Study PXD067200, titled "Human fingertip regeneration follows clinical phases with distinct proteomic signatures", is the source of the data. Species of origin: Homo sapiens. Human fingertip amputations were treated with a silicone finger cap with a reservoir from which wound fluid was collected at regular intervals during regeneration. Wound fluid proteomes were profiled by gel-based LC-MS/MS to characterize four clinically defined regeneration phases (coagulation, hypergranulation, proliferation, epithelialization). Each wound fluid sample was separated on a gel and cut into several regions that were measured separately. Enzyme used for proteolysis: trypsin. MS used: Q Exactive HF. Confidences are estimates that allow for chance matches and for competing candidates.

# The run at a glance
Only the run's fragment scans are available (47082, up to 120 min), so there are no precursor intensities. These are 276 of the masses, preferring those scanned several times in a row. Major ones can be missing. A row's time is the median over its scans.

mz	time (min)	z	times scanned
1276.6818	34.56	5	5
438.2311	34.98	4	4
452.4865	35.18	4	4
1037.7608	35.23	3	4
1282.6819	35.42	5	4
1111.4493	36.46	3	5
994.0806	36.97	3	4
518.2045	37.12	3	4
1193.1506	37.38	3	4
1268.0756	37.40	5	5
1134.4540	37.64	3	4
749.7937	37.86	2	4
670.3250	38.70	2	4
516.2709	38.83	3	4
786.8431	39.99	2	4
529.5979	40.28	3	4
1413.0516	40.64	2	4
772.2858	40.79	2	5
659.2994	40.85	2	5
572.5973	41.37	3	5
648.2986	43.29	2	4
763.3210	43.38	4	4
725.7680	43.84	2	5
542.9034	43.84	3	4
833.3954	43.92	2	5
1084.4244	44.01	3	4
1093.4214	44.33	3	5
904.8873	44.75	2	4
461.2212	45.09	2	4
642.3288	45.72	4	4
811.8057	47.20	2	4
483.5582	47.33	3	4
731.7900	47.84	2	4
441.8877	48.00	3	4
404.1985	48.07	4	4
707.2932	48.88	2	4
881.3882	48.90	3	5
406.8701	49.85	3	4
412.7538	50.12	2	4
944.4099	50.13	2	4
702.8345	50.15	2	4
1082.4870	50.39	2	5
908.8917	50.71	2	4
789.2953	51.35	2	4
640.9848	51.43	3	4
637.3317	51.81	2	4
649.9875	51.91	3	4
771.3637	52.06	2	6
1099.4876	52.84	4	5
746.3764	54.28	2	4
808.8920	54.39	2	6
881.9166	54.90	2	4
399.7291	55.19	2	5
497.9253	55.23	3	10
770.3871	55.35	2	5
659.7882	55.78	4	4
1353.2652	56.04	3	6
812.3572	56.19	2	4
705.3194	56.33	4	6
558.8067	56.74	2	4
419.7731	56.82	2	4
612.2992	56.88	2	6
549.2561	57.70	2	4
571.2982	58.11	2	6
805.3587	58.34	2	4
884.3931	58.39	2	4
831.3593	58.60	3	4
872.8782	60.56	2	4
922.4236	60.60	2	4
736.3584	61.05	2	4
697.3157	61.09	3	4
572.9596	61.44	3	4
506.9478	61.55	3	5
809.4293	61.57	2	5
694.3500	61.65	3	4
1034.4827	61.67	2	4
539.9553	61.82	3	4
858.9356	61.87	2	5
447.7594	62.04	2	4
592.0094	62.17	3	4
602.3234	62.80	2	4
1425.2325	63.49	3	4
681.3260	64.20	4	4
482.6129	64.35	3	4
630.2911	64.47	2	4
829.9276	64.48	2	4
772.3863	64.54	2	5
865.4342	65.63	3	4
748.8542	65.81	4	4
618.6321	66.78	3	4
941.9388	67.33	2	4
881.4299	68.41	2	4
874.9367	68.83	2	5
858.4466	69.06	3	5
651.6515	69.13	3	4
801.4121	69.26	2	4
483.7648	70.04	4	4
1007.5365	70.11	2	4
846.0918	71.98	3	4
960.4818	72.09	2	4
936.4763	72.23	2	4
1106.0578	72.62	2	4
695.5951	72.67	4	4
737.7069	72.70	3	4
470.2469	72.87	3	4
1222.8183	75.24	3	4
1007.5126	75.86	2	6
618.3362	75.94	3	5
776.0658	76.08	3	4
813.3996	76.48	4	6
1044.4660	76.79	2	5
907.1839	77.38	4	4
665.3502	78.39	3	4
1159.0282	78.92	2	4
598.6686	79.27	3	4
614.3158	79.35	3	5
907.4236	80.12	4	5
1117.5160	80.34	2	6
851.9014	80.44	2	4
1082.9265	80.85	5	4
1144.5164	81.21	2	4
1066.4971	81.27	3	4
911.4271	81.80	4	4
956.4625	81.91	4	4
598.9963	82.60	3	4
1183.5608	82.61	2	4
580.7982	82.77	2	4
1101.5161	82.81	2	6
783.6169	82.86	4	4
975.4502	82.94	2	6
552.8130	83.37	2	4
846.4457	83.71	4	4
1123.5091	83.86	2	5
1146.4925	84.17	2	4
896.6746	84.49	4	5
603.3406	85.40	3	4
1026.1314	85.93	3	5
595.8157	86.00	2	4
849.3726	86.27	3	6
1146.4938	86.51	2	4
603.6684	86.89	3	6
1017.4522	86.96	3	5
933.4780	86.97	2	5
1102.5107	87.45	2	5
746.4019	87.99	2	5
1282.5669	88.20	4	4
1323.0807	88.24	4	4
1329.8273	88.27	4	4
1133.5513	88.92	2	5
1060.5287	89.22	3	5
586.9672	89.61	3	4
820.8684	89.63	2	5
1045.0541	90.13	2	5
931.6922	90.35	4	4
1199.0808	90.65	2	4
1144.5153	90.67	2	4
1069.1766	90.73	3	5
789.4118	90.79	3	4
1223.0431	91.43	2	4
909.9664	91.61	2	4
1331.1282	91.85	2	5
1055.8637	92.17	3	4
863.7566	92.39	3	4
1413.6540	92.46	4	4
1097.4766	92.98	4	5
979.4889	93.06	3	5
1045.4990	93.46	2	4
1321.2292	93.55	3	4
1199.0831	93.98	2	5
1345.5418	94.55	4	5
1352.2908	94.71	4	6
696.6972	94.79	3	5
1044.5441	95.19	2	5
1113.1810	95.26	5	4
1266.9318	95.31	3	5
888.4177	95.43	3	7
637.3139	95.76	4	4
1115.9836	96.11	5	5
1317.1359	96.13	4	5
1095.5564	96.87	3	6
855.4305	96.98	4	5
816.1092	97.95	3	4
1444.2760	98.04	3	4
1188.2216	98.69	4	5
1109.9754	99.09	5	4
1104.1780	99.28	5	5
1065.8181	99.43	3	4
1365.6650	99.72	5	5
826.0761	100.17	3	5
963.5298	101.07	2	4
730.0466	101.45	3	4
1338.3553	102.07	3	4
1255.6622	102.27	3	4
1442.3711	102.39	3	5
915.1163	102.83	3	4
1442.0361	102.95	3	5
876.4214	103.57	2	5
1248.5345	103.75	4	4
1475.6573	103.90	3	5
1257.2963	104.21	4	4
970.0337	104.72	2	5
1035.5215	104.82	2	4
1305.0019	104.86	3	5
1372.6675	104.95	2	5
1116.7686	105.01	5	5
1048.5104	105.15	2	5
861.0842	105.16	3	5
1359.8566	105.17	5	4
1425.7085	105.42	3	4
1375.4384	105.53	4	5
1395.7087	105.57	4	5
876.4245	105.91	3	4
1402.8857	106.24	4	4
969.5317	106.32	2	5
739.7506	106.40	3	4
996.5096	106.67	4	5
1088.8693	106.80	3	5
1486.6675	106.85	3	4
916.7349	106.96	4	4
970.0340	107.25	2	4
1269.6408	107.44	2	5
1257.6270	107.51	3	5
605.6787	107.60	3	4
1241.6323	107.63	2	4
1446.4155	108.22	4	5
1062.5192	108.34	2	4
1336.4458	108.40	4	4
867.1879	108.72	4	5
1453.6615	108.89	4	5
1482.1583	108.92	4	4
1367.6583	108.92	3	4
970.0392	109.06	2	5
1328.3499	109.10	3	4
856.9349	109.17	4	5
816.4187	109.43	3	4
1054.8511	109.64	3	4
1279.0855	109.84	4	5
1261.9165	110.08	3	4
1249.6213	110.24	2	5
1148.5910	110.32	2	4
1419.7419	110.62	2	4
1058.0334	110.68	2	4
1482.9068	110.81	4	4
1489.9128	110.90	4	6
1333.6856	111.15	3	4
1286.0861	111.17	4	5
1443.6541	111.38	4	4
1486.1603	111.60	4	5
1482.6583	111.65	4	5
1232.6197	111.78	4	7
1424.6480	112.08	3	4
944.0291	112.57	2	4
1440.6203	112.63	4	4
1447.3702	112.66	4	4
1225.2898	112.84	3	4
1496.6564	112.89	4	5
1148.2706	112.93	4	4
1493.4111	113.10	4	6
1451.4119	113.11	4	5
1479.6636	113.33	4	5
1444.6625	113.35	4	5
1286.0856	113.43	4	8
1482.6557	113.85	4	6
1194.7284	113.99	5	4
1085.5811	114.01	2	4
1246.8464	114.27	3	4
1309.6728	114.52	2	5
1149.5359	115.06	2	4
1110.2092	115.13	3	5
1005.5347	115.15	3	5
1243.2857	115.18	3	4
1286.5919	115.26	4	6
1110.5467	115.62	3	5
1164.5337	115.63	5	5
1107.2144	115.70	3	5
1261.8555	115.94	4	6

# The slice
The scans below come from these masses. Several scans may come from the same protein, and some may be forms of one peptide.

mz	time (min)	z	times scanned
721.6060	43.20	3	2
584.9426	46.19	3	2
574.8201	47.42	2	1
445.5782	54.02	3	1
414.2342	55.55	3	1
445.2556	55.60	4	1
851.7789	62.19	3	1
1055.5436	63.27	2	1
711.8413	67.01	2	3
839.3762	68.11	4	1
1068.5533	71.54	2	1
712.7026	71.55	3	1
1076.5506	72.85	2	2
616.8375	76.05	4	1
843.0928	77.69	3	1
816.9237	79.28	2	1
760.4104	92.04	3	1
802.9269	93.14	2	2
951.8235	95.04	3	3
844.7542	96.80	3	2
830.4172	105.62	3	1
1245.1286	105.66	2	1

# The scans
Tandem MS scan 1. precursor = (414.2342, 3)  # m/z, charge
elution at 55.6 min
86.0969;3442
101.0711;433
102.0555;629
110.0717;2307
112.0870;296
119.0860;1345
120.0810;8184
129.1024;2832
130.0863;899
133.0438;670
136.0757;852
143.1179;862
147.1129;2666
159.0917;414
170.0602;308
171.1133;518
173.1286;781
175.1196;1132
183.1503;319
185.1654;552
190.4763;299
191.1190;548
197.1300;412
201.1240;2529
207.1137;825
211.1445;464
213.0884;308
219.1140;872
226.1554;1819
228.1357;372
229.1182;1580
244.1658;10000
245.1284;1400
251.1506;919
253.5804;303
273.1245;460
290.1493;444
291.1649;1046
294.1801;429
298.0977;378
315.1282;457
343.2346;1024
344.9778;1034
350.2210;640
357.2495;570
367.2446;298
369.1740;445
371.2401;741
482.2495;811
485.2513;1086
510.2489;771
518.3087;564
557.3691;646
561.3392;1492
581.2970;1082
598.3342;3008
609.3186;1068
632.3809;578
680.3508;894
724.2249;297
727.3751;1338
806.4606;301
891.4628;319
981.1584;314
Hits:
1. VLHC(cam)VAFAVPK | confident
Marked peaks:
244.1658,y2
120.0810,imm F
86.0969,imm L/I
129.1024,y1-H2O
147.1129,y1
110.0717,imm H
226.1554,y2-H2O
561.3392,y5
609.3186,b5
343.2346,y3
251.1506,internal LH
130.0863,y1-NH3
680.3508,b6
219.1140,internal AF
143.1179,internal VA-CO
510.2489,b4
133.0438,imm C(cam)
350.2210,b3
632.3809,y6
185.1654,a2
191.1190,internal AF-CO
171.1133,internal VA
290.1493,internal AFA
197.1300,internal VP
298.0977,internal HC(cam)

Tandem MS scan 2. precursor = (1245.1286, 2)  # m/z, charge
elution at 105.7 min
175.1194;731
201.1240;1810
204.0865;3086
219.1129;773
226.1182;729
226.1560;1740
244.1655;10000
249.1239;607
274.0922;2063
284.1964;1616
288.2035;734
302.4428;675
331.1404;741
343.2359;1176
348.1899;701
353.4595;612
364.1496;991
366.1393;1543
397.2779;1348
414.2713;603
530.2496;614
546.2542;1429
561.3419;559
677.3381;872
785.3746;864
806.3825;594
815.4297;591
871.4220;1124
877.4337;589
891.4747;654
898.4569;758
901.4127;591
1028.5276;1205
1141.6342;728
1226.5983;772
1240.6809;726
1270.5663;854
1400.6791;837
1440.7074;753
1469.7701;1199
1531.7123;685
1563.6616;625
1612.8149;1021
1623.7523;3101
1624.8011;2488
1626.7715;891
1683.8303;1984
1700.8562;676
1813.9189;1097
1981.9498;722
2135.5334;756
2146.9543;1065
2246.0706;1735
Compared with scan 1, the neutral mass is about 1248.56 Da heavier. Shared peaks include that scan's y2, y3 and y5.
Hits:
1. SLFTDLEAE(me)NDVLHC(cam)VAFAVPK | likely
2. SLFTDLEAEND(me)VLHC(cam)VAFAVPK | unlikely
Same sequence; the site is what is uncertain.
Marked peaks (best match):
244.1655,y2
1683.8303,y15
201.1240,b2
226.1560,y2-H2O
2246.0706,b20
546.2542,b5-H2O
1028.5276,y9
1469.7701,y13
343.2359,y3
1612.8149,y14
364.1496,internal FTD
677.3381,b6
219.1129,internal AF
331.1404,internal C(cam)VA
1141.6342,y10
1240.6809,y11
348.1899,b3
891.4747,y8
249.1239,internal FT
414.2713,y4
806.3825,b7
877.4337,b8
561.3419,y5

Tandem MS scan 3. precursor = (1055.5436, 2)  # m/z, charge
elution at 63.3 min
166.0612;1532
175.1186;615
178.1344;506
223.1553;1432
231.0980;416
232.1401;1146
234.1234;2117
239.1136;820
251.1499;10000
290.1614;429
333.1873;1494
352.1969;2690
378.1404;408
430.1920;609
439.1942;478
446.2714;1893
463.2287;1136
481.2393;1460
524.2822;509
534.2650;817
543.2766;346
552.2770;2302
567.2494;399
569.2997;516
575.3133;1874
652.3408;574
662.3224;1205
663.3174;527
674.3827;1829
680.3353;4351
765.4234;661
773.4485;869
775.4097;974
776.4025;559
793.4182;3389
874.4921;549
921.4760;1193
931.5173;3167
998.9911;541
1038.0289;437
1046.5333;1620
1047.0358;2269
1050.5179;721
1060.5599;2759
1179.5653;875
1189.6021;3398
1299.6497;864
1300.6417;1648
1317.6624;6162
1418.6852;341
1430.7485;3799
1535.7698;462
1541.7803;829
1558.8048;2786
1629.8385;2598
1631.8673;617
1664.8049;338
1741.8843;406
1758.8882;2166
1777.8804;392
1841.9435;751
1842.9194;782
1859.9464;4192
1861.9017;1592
Hits:
1. LHTEAQIQEEGTVVELTGR | confident
Marked peaks:
251.1499,b2
1317.6624,y12
680.3353,b6
1430.7485,y13
1189.6021,y11
793.4182,b7
931.5173,y9
1558.8048,y14
1060.5599,y10
352.1969,b3
1629.8385,y15
552.2770,b5
1047.0358,prec-NH3++
1758.8882,y16
446.2714,y4
575.3133,y5
674.3827,y6
1300.6417,y12-NH3
1046.5333,prec-H2O++
1861.9017,b17-NH3
333.1873,y3
481.2393,b4
223.1553,a2
662.3224,b6-H2O
921.4760,b8
232.1401,y2
463.2287,b4-H2O
775.4097,b7-H2O
1179.5653,b10
773.4485,y7
1299.6497,y12-H2O
1541.7803,y14-NH3
239.1136,internal HT
534.2650,b5-H2O
1842.9194,y17-NH3
1050.5179,b9
765.4234,a7
175.1186,y1
430.1920,internal TEAQ
652.3408,a6
874.4921,y8
998.9911,y18++
524.2822,a5
439.1942,internal HTEA
1535.7698,b14
231.0980,internal TE
1777.8804,b16
1418.6852,b13-H2O
1664.8049,b15

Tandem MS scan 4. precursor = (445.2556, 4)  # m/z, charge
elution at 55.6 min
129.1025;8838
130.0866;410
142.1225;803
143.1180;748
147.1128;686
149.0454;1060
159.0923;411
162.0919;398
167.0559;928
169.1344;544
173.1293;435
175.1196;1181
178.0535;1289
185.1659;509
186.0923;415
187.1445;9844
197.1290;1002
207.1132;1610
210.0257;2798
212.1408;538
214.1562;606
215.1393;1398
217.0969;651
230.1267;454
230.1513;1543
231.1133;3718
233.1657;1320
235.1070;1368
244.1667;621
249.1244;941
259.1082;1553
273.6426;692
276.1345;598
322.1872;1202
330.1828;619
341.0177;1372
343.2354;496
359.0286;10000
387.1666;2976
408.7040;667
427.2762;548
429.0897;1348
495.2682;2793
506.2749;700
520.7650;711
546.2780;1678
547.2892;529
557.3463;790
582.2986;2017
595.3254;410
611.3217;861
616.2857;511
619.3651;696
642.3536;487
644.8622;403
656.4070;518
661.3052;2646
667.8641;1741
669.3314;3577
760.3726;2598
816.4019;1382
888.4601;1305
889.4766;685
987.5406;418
Hits:
1. TITKLSFVKVDSHFR | confident
Marked peaks:
187.1445,a2
661.3052,y5
760.3726,y6
667.8641,y11++
546.2780,y4
215.1393,b2
888.4601,y7
322.1872,y2
175.1196,y1
197.1290,b2-H2O
611.3217,y10++
273.6426,y4++
343.2354,internal ITK
230.1267,y3++
987.5406,y8

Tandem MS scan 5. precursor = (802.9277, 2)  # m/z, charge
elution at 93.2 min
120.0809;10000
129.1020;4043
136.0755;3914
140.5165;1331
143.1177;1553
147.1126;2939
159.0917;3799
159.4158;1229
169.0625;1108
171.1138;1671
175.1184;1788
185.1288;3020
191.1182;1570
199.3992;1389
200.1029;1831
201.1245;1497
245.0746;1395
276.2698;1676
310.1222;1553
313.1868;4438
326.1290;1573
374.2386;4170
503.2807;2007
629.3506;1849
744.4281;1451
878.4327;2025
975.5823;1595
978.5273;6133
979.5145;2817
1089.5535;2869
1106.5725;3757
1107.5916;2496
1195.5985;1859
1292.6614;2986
Hits:
1. IAQWQSFQLEGGLK | confident
Marked peaks:
120.0809,imm F
978.5273,y9
313.1868,b3
374.2386,y4
129.1020,y1-H2O
159.0917,imm W
1106.5725,y10
185.1288,b2
1292.6614,y11
147.1126,y1
1089.5535,y10-NH3
503.2807,y5
200.1029,internal AQ
171.1138,internal GL
143.1177,internal GL-CO
744.4281,y7

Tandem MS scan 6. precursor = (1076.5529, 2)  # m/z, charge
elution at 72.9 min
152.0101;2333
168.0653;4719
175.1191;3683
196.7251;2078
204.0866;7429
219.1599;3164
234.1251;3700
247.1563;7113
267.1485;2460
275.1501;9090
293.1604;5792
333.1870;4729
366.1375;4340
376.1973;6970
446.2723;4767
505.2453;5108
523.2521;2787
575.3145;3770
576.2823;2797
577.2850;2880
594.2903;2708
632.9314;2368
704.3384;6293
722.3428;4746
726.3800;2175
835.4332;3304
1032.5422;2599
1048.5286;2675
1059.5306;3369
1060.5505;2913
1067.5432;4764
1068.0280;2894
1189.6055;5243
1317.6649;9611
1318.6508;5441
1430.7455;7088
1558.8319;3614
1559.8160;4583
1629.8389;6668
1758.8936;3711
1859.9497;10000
Compared with scan 3, this peptide measures about 42.02 Da heavier. Shared peaks include scan 3's y5, y10, y11, y12, y13, y14, y15 and y16. Shifted by that mass: that scan's b2 to 293.1604, b4 to 523.2521, b5 to 594.2903, b6 to 722.3428, b7 to 835.4332.
Hits:
1. (ac)-LHTEAQIQEEGTVVELTGR | probable
Marked peaks:
1859.9497,y17
1317.6649,y12
275.1501,b2-H2O
1430.7455,y13
376.1973,b3-H2O
1629.8389,y15
704.3384,b6-H2O
293.1604,b2
1189.6055,y11
505.2453,b4-H2O
446.2723,y4
1067.5432,prec-H2O++
722.3428,b6
333.1870,y3
575.3145,y5
1758.8936,y16
175.1191,y1
1558.8319,y14
835.4332,b7
1060.5505,y10
1068.0280,prec-NH3++
576.2823,b5-H2O
523.2521,b4
594.2903,b5

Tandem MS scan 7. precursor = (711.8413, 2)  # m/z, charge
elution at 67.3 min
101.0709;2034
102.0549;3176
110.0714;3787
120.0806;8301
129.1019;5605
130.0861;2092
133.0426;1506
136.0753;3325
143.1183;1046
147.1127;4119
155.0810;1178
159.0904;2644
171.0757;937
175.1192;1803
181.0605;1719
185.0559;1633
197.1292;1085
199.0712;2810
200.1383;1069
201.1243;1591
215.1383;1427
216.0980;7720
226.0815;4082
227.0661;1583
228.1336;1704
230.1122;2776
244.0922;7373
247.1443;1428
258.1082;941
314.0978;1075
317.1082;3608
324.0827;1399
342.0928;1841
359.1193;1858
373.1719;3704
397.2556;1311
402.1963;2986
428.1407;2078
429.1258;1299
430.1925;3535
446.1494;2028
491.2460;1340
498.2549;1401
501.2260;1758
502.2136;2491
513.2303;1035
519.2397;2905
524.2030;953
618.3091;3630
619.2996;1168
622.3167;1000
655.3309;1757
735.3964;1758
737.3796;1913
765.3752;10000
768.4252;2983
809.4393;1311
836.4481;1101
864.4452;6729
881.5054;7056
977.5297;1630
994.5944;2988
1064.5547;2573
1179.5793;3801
Hits:
1. NEDSLVFVQT(fo)DK | probable
Marked peaks:
765.3752,y6
120.0806,imm F
216.0980,a2
244.0922,b2
864.4452,y7
129.1019,y1-H2O
147.1127,y1
226.0815,b2-H2O
1179.5793,y10
373.1719,y3-H2O
618.3091,y5
102.0549,imm E
519.2397,y4
230.1122,internal QT(fo)-CO
1064.5547,y9
502.2136,y4-NH3
130.0861,y1-NH3
428.1407,b4-H2O
101.0709,imm Q
446.1494,b4
359.1193,b3
342.0928,b3-NH3
501.2260,y4-H2O
228.1336,internal VQ
977.5297,y8
201.1243,internal SL
227.0661,b2-NH3
247.1443,internal VF
429.1258,b4-NH3
200.1383,internal VQ-CO
258.1082,internal QT(fo)

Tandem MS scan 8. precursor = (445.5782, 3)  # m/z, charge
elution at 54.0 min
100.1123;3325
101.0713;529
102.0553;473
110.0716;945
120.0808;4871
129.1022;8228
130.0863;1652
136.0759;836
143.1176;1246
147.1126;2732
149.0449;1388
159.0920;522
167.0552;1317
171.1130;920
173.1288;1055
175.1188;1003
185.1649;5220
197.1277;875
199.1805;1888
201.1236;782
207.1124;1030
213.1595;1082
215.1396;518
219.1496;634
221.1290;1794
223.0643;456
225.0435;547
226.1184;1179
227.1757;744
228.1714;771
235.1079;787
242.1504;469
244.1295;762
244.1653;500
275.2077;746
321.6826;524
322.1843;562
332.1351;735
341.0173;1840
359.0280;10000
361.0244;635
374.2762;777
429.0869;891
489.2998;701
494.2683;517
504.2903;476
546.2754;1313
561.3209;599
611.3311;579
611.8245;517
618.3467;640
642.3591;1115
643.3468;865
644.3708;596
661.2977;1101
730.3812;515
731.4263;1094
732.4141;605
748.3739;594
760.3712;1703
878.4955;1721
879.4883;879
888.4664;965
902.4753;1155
Compared with scan 4, this peptide measures about 443.28 Da lighter. Recurring here: scan 4's y1, y2, y4, y5, y6, y7 and y10++.
Hits:
1. LSFVKVDSHFR | confident
Marked peaks:
120.0808,imm F
760.3712,y6
546.2754,y4
661.2977,y5
173.1288,a2
175.1188,y1
888.4664,y7
110.0716,imm H
201.1236,b2
611.3311,y10++
322.1843,y2
494.2683,y8++
Likely interfering peptide: LVDKFLEDVKK, 3+, precursor 445.26. Ions: y1 147.1126, b2 213.1595, y2 275.2077, y3 374.2762, y4 489.2998, y5 618.3467, y6 731.4263, y7 878.4955

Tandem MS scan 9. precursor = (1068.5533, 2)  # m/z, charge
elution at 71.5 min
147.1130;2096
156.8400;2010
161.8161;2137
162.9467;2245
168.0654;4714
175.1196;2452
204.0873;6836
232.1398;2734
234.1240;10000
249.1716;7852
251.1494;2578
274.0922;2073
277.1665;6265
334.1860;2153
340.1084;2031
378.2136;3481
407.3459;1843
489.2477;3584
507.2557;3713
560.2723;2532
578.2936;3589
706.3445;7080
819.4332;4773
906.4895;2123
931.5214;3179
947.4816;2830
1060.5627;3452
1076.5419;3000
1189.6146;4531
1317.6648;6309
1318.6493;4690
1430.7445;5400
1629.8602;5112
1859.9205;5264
Relative to scan 3, the neutral mass is about 26.02 Da heavier. The peaks in common include that scan's y1, y2, y9, y10, y11, y12, y13 and y15. Moved by the same mass: that scan's b2 to 277.1665, b3 to 378.2136, b4 to 507.2557, b5 to 578.2936, b6 to 706.3445.
Hits:
1. (+26)-LHTEAQIQEEGTVVELTGR | probable
Marked peaks:
249.1716,a2
706.3445,b6
1317.6648,y12
277.1665,b2
1430.7445,y13
1859.9205,y17
1629.8602,y15
819.4332,b7
1189.6146,y11
507.2557,b4
578.2936,b5
489.2477,b4-H2O
378.2136,b3
1060.5627,y10
931.5214,y9
1076.5419,b9
947.4816,b8
232.1398,y2
560.2723,b5-H2O
175.1196,y1

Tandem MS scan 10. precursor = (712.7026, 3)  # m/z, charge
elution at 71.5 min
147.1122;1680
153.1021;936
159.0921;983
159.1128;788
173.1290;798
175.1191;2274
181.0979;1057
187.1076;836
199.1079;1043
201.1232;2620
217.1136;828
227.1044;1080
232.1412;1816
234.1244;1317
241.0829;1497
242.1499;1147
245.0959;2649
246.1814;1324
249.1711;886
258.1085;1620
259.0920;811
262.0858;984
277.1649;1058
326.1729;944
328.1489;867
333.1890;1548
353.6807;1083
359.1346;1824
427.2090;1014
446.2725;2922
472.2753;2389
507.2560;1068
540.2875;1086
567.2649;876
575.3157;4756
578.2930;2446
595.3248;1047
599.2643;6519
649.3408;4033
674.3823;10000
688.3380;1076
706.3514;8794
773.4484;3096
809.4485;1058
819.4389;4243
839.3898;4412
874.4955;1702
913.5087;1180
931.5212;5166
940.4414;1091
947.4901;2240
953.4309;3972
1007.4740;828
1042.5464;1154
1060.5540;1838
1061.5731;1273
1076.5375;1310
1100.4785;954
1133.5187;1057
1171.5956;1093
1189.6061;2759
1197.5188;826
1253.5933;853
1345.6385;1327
The same neutral mass as scan 9, at another charge and at about the same time. Shared peaks include scan 9's b7, b8, b9, y1, y2, y9, y10 and y11.
Hits:
1. (+26)-LHTEAQIQEEGTVVELTGR | likely
Marked peaks:
674.3823,y6
706.3514,b6
931.5212,y9
575.3157,y5
819.4389,b7
773.4484,y7
446.2725,y4
1189.6061,y11
201.1232,internal TV
578.2930,b5
175.1191,y1
947.4901,b8
1060.5540,y10
232.1412,y2
874.4955,y8
258.1085,internal QE
333.1890,y3
241.0829,internal EE-H2O
1345.6385,b12-H2O
1076.5375,b9
913.5087,y9-H2O
1042.5464,y10-H2O
242.1499,internal QI
1171.5956,y11-H2O
353.6807,b6++
688.3380,b6-H2O
507.2560,b4
277.1649,b2
249.1711,a2
259.0920,internal EE
173.1290,internal TV-CO

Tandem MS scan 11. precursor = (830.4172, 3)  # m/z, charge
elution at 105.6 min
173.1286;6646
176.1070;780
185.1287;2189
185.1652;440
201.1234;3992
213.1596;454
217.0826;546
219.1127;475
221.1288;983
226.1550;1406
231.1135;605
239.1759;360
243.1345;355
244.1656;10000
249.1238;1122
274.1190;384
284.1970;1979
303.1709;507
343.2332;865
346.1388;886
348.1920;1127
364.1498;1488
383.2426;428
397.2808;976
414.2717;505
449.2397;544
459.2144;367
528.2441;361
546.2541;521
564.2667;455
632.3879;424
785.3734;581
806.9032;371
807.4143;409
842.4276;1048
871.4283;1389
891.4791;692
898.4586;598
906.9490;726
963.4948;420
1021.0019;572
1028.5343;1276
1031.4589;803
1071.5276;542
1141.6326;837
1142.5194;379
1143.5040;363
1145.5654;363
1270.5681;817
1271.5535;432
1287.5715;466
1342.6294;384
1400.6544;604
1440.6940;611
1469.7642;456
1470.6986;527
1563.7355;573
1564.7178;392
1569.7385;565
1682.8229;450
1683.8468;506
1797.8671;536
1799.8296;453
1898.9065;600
Against scan 1, the neutral mass is about 1248.55 Da heavier. The peaks in common include scan 1's y2, y3 and y6.
Hits:
1. SLFTDLEAE(me)NDVLHC(cam)VAFAVPK | likely
2. SLFTDLEAEND(me)VLHC(cam)VAFAVPK | unlikely
Same sequence; the site is what is uncertain.
Marked peaks (best match):
244.1656,y2
173.1286,a2
201.1234,b2
364.1498,internal FTD
226.1550,y2-H2O
1028.5343,y9
348.1920,b3
249.1238,internal FT
842.4276,y15++
221.1288,internal FT-CO
346.1388,internal FTD-H2O
343.2332,y3
1141.6326,y10
906.9490,y16++
891.4791,y8
231.1135,internal FT-H2O
1021.0019,y18++
217.0826,internal TD
449.2397,b4
1071.5276,y19++
546.2541,b5-H2O
1683.8468,y15
414.2717,y4
219.1127,internal AF
1469.7642,y13
564.2667,b5
213.1596,internal VL
185.1652,internal VL-CO
632.3879,y6
963.4948,y17++
806.9032,y14++
243.1345,internal LE

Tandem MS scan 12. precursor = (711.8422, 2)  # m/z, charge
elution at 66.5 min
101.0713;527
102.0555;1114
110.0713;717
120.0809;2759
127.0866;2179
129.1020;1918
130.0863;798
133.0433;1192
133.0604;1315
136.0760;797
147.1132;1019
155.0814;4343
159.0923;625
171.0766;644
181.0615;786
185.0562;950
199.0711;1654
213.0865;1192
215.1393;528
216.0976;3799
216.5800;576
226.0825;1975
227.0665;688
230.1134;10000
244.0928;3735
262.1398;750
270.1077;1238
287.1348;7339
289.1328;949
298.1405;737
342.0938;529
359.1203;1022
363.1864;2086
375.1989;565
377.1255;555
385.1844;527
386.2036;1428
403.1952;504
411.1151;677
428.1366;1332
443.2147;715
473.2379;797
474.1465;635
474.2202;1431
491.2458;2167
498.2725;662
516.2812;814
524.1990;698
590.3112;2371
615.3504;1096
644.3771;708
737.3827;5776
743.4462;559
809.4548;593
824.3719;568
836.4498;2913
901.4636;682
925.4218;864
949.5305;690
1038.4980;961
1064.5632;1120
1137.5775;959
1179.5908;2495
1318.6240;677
Same precursor as scan 7. A modification may sit on another residue here, which would move the fragments between the two sites. Shared peaks include that scan's b2, b3, y1, y9 and y10.
Hits:
1. NEDS(fo)LVFVQTDK | probable
Marked peaks:
230.1134,internal QT
737.3827,y6
216.0976,a2
244.0928,b2
836.4498,y7
120.0809,imm F
1179.5908,y10
590.3112,y5
491.2458,y4
363.1864,y3
226.0825,b2-H2O
129.1020,y1-H2O
474.2202,y4-NH3
1064.5632,y9
102.0555,imm E
359.1203,b3
147.1132,y1
130.0863,y1-NH3
473.2379,y4-H2O
262.1398,y2
443.2147,internal DS(fo)LV
949.5305,y8
227.0665,b2-NH3
474.1465,b4
342.0938,b3-NH3
101.0713,imm Q

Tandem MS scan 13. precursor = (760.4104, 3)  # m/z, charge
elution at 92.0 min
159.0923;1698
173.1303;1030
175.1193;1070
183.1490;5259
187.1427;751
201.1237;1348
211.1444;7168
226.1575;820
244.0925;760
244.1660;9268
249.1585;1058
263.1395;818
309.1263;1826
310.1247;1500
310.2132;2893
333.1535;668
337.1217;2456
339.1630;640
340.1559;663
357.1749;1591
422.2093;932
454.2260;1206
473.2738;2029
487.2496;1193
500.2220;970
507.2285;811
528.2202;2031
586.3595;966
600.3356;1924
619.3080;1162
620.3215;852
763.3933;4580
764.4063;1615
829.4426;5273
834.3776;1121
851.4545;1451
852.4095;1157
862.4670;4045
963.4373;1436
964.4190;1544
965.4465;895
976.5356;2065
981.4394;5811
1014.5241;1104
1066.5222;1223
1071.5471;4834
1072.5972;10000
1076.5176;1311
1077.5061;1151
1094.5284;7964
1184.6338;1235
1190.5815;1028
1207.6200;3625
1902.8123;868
Hits:
1. ENFHPLNELIPLVYIQDPK | confident
Marked peaks:
1072.5972,y9
244.1660,y2
1094.5284,b9
211.1444,internal PL
981.4394,b8
183.1490,internal PL-CO
763.3933,y6
862.4670,y7
1207.6200,b10
310.2132,internal PLV
528.2202,b4
473.2738,internal PLVY
600.3356,y5
357.1749,internal LNE
964.4190,b8-NH3
963.4373,b8-H2O
1076.5176,b9-H2O
454.2260,internal PLNE
487.2496,y4
852.4095,b7
1077.5061,b9-NH3
834.3776,b7-H2O
1190.5815,b10-NH3
500.2220,a4
586.3595,internal PLVYI
263.1395,internal VY
244.0925,b2

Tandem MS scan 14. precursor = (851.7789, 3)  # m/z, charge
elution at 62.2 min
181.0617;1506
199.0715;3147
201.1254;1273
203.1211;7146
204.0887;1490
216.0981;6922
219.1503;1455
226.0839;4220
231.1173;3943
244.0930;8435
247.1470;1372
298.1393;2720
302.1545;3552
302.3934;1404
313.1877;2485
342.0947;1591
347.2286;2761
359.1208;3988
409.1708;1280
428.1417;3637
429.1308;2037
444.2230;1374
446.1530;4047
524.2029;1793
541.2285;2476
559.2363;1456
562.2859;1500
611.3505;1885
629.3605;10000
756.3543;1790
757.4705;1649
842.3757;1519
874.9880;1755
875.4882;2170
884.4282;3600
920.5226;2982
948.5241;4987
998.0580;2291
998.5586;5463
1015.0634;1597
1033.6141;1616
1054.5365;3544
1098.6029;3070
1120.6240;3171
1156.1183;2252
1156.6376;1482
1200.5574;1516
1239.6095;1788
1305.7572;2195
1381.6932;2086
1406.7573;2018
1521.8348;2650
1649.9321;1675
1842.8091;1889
Relative to scan 7, this peptide measures about 1130.65 Da heavier. The peaks in common include that scan's b2, b3 and b4.
Hits:
1. NEDSLVFVQTDK(cam)SIYKPGQTVK | likely
2. NEDSLVFVQTD(cam)KSIYKPGQTVK | unlikely
Same sequence; the site is what is uncertain.
Marked peaks (best match):
629.3605,y6
244.0930,b2
216.0981,a2
948.5241,y16++
226.0839,b2-H2O
446.1530,b4
359.1208,b3
428.1417,b4-H2O
1120.6240,y10
920.5226,y8
347.2286,y3
1521.8348,y13
541.2285,b5-H2O
998.0580,y17++
1305.7572,y11
875.4882,y15++ M+1
429.1308,b4-NH3
611.3505,y6-H2O
874.9880,y15++
757.4705,y7
1033.6141,y9
342.0947,b3-NH3
559.2363,b5
219.1503,internal VF-CO
247.1470,internal VF
201.1254,internal SL

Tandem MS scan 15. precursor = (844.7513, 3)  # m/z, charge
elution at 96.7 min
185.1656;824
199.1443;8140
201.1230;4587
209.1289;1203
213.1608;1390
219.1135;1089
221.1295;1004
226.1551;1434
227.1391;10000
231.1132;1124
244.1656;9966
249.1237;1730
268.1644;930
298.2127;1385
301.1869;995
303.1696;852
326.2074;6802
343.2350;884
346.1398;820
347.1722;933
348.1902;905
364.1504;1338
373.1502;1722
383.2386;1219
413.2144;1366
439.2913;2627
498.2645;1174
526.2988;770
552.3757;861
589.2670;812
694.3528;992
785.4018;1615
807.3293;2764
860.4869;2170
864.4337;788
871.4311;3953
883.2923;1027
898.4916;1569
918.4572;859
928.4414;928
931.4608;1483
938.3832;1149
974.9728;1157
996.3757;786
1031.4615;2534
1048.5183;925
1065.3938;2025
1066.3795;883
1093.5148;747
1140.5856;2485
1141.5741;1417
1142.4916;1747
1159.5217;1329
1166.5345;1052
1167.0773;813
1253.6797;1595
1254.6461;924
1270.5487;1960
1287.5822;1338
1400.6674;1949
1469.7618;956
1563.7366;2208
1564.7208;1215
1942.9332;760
Hits:
1. SLFTDLE(cam)AENDVLHC(cam)VAFAVPK | unlikely
2. SLFTDLEAE(cam)NDVLHC(cam)VAFAVPK | unlikely
3. SLFTD(cam)LEAENDVLHC(cam)VAFAVPK | unlikely
Same sequence; the site is what is uncertain.
Marked peaks (best match):
227.1391,y2-NH3
244.1656,y2
326.2074,y3-NH3
201.1230,b2
226.1551,y2-H2O
364.1504,internal FTD
1159.5217,b10-H2O
1469.7618,y13
268.1644,internal AVP
928.4414,y16++
348.1902,b3
343.2350,y3
346.1398,internal FTD-H2O

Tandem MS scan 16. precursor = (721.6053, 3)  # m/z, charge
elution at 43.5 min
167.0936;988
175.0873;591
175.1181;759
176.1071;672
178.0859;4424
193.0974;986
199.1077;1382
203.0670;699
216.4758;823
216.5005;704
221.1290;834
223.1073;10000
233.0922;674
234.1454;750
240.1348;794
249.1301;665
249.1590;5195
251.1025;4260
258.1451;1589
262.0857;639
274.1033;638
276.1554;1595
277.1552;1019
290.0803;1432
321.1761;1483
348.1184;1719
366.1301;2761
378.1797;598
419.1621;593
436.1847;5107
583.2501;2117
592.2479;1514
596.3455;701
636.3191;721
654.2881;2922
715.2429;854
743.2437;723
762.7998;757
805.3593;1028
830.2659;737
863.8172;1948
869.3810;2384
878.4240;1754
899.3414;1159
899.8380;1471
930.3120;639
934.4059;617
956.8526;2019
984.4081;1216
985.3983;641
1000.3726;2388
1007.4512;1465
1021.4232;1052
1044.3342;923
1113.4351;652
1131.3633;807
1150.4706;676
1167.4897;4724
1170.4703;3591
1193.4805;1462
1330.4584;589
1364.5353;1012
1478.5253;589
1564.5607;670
Hits:
1. YSDASDC(cam)H(cam)GEDSQAFC(cam)EK | probable
Marked peaks:
223.1073,a2
436.1847,y3
251.1025,b2
1170.4703,y10
654.2881,y5
366.1301,b3
1000.3726,y17++
869.3810,y7
583.2501,y4
956.8526,y16++
863.8172,y14++
348.1184,b3-H2O
276.1554,y2
258.1451,y2-H2O
899.8380,y15++ M+1
290.0803,internal C(cam)E
984.4081,y8
899.3414,y15++
1364.5353,y11
762.7998,y12++
203.0670,internal SD
233.0922,b2-H2O
1113.4351,y9
262.0857,internal C(cam)E-CO
274.1033,internal SDA
419.1621,b4-H2O

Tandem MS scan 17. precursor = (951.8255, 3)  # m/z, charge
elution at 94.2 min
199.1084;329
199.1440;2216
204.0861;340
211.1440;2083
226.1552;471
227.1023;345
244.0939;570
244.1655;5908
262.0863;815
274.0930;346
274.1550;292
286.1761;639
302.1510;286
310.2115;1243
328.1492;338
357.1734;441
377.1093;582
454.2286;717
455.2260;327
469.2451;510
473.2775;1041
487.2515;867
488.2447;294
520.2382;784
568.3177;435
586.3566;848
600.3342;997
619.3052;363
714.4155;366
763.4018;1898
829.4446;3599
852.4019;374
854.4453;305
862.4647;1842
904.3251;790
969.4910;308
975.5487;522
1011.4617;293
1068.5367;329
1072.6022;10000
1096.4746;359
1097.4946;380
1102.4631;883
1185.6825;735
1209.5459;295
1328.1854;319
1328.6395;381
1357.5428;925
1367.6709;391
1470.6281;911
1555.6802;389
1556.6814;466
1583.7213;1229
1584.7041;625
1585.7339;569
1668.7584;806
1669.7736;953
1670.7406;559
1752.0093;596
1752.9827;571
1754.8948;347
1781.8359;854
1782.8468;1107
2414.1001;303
Hits: no reliable match

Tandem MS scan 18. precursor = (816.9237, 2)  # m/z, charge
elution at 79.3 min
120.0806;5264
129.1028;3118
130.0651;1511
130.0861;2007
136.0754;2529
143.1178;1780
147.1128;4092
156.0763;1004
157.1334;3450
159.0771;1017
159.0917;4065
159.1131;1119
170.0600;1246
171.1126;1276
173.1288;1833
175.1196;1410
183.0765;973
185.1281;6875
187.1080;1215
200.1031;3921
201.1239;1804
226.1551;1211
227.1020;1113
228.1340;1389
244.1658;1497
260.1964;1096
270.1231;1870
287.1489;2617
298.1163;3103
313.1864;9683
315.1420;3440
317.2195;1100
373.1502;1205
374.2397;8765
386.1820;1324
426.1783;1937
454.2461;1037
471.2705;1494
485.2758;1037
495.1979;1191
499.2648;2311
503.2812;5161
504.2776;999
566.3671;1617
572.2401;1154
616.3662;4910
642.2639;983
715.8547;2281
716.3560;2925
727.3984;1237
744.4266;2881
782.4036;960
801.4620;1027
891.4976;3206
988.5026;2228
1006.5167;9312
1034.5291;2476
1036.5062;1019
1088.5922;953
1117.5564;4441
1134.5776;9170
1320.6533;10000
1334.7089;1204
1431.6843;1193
Compared with scan 5, the neutral mass is about 27.99 Da heavier. The peaks in common include scan 5's b2, b3, y1, y4, y5 and y7. Moved by the same mass: that scan's y9 to 1006.5167, y10 to 1134.5776, y11 to 1320.6533.
Hits:
1. IAQWQS(fo)FQLEGGLK | probable
Marked peaks:
1320.6533,y11
313.1864,b3
1006.5167,y9
1134.5776,y10
374.2397,y4
185.1281,b2
120.0806,imm F
503.2812,y5
616.3662,y6
1117.5564,y10-NH3
147.1128,y1
159.0917,imm W
200.1031,internal AQ
157.1334,a2
315.1420,internal QW
891.4976,y8
129.1028,y1-H2O
716.3560,y12-H2O++ M+1
744.4266,y7
287.1489,internal QW-CO
499.2648,b4
715.8547,y12-H2O++
988.5026,y9-H2O
130.0861,y1-NH3
143.1178,internal GL-CO
471.2705,a4
228.1340,internal GGL
386.1820,internal AQW
171.1126,internal GL
727.3984,y7-NH3
1431.6843,y12-NH3
317.2195,y3
260.1964,y2
485.2758,y5-H2O

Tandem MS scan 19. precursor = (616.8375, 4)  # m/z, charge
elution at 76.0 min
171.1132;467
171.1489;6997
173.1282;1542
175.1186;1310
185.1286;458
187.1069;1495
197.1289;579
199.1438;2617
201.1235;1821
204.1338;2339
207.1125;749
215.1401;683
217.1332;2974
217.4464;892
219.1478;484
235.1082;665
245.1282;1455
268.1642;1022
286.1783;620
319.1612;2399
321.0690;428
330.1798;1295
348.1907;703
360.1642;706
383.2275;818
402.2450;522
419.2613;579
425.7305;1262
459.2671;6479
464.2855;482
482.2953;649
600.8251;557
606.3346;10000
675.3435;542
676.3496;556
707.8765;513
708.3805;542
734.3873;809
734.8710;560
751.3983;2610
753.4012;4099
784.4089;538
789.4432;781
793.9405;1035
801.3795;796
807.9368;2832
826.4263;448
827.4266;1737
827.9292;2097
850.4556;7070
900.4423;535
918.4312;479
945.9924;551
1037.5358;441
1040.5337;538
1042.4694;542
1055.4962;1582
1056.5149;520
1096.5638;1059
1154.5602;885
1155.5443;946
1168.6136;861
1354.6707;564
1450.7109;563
Hits:
1. LSFVKVDSHFRQGIPFFGQVR | confident
Marked peaks:
606.3346,y5
850.4556,y7
459.2671,y4
753.4012,y6
217.1332,internal PF-CO
807.9368,b14++
751.3983,b13++
201.1235,b2
173.1282,a2
245.1282,internal PF
175.1186,y1
330.1798,b3-H2O
425.7305,y7++
268.1642,internal GIP
789.4432,b7
207.1125,internal SF-CO
348.1907,b3
235.1082,internal SF
784.4089,y20+++
402.2450,y3
171.1132,internal GI

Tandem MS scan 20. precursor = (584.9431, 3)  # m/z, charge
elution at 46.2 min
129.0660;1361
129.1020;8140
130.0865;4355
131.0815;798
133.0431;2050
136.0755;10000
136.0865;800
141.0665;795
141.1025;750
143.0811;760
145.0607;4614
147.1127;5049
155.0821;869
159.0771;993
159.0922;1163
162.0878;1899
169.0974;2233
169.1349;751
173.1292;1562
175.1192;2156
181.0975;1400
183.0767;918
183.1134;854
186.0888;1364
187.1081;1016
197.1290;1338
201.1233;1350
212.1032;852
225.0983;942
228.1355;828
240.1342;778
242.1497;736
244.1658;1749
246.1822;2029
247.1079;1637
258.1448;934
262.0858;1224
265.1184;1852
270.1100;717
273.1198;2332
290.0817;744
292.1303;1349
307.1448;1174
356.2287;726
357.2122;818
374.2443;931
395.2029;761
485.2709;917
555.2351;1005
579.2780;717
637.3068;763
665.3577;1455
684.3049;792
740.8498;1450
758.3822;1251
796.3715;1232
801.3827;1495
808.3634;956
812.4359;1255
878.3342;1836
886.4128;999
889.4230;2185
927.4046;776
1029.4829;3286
Hits:
1. SGQLNSHGC(cam)FYQQVK | confident
Marked peaks:
136.0755,imm Y
129.1020,y1-H2O
147.1127,y1
145.0607,b2
130.0865,y1-NH3
1029.4829,y8
273.1198,b3
133.0431,imm C(cam)
246.1822,y2
665.3577,y5
740.8498,y12++
812.4359,y6
796.3715,y13-NH3++
374.2443,y3
485.2709,y4-NH3
357.2122,y3-NH3
684.3049,y11++
356.2287,y3-H2O
579.2780,prec-NH3+++

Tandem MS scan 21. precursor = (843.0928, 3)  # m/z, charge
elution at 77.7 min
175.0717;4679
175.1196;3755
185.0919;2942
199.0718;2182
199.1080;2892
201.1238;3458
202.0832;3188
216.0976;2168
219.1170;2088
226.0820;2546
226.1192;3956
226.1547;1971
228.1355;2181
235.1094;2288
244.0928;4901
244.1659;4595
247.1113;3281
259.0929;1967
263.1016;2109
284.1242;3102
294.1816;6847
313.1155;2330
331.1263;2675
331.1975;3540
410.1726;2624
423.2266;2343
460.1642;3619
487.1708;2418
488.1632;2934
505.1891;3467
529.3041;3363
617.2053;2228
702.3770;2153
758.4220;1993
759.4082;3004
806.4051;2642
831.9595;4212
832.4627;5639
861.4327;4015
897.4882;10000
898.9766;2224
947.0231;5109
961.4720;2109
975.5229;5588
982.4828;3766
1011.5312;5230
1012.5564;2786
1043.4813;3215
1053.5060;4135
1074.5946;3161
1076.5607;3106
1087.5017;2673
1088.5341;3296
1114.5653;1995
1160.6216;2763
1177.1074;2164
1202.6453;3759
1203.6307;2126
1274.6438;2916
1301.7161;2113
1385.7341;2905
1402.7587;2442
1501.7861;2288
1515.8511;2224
Hits:
1. SSSNEEVMFLTVQVK(me3)GPTQEFK | unlikely
Marked peaks:
294.1816,y2
244.0928,b3-H2O
175.0717,b2
861.4327,b15++
460.1642,internal SNEE
505.1891,b5
529.3041,y9-H2O++
1076.5607,y18++
488.1632,b5-NH3
331.1263,internal SNE
806.4051,y7
423.2266,y3
313.1155,internal SNE-H2O
617.2053,b6-NH3
1177.1074,y20++

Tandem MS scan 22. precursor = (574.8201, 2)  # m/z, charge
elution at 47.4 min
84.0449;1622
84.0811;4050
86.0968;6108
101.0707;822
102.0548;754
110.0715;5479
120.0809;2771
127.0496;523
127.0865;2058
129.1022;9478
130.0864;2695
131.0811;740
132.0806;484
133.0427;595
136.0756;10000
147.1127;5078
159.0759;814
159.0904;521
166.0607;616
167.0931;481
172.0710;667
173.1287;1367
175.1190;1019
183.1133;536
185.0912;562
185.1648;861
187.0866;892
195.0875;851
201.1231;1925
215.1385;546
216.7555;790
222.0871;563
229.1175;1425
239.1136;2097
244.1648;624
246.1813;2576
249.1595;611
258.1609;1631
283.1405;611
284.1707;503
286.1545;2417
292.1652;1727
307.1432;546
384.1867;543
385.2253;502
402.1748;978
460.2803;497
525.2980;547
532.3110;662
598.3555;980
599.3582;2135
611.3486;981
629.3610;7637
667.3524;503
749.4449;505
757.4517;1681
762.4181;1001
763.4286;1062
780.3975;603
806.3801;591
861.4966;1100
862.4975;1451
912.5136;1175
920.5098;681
Hits:
1. (fo)-SIYKPGQTVK | possible
2. S(fo)IYKPGQTVK | possible
Same sequence; the site is what is uncertain.
Marked peaks (best match):
136.0756,imm Y
129.1022,y1-H2O
629.3610,y6
86.0968,imm L/I
147.1127,y1
84.0811,imm K-NH3
130.0864,y1-NH3
246.1813,y2
201.1231,a2
757.4517,y7
84.0449,imm Q-NH3
229.1175,b2
611.3486,y6-H2O
101.0707,imm Q
920.5098,y8
532.3110,y5
283.1405,internal PGQ
384.1867,internal PGQT

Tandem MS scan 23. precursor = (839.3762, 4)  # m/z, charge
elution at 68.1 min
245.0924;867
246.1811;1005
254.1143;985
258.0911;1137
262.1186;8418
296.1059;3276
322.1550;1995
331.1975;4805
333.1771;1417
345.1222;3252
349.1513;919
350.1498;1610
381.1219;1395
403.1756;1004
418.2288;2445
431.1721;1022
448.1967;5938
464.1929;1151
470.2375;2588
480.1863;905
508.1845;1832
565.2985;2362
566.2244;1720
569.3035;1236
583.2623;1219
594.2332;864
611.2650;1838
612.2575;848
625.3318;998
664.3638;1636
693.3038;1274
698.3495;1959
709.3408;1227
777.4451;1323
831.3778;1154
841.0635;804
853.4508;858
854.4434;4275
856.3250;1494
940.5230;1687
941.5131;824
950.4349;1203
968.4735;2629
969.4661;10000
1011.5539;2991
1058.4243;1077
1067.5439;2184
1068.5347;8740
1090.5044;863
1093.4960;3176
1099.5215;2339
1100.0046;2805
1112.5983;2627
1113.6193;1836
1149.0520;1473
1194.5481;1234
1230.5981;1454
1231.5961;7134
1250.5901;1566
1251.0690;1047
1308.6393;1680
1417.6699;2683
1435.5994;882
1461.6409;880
Hits:
1. SPC(cam)YGYQW(ox)VSEEHEEAHHTAYLVFSPSK | probable
Marked peaks:
331.1975,y3
345.1222,b3
1011.5539,y9
1112.5983,y10
418.2288,y4
565.2985,y5
1099.5215,y19++
508.1845,b4
940.5230,y8
664.3638,y6
856.3250,b7
1149.0520,y20++
381.1219,internal C(cam)YG
777.4451,y7
1058.4243,b8
625.3318,y11++
349.1513,internal GYQ
1090.5044,y19-H2O++

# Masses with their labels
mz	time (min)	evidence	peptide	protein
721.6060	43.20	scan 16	YSDASDC(cam)H(cam)GEDSQAFC(cam)EK	A2M
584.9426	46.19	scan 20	SGQLNSHGC(cam)FYQQVK	A2M
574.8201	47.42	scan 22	(fo)-SIYKPGQTVK (site uncertain)	A2M
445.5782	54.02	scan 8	LSFVKVDSHFR	A2M
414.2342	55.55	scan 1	VLHC(cam)VAFAVPK	A2M
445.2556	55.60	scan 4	TITKLSFVKVDSHFR	A2M
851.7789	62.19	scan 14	NEDSLVFVQTDK(cam)SIYKPGQTVK (uncertain)	A2M, if the peptide is right
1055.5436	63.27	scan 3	LHTEAQIQEEGTVVELTGR	A2M
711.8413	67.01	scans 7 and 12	NEDS(fo)LVFVQTDK	A2M
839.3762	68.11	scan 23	SPC(cam)YGYQW(ox)VSEEHEEAHHTAYLVFSPSK	A2M
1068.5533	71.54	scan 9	(+26)-LHTEAQIQEEGTVVELTGR	A2M
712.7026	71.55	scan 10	(+26)-LHTEAQIQEEGTVVELTGR (uncertain)	A2M, if the peptide is right
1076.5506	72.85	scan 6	(ac)-LHTEAQIQEEGTVVELTGR	A2M
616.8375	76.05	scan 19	LSFVKVDSHFRQGIPFFGQVR	A2M
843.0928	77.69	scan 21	SSSNEEVMFLTVQVK(me3)GPTQEFK (only a guess)	A2M, if the peptide is right
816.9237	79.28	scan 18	IAQWQS(fo)FQLEGGLK	A2M
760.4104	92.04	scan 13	ENFHPLNELIPLVYIQDPK	A2M
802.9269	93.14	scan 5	IAQWQSFQLEGGLK	A2M
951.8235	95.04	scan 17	no label	-
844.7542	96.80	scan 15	SLFTDLE(cam)AENDVLHC(cam)VAFAVPK (only a guess)	A2M, if the peptide is right
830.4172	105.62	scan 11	SLFTDLEAE(me)NDVLHC(cam)VAFAVPK (site uncertain)	A2M
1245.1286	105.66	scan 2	SLFTDLEAE(me)NDVLHC(cam)VAFAVPK (site uncertain)	A2M

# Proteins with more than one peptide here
- Scans 1, 2, 3, 4, 5, 6, 7, 8, 9, 11, 12, 13, 16, 18, 19, 20, 22 and 23: 13 peptides of Alpha-2-macroglobulin (A2M, P01023). These scans cover residues 72-93, 124-145, 153-171, 175-188, 272-289, 291-305, 320-338, 346-370 and 429-456 of its 1474 residues. Scans 10, 14, 15 and 21 may belong here too.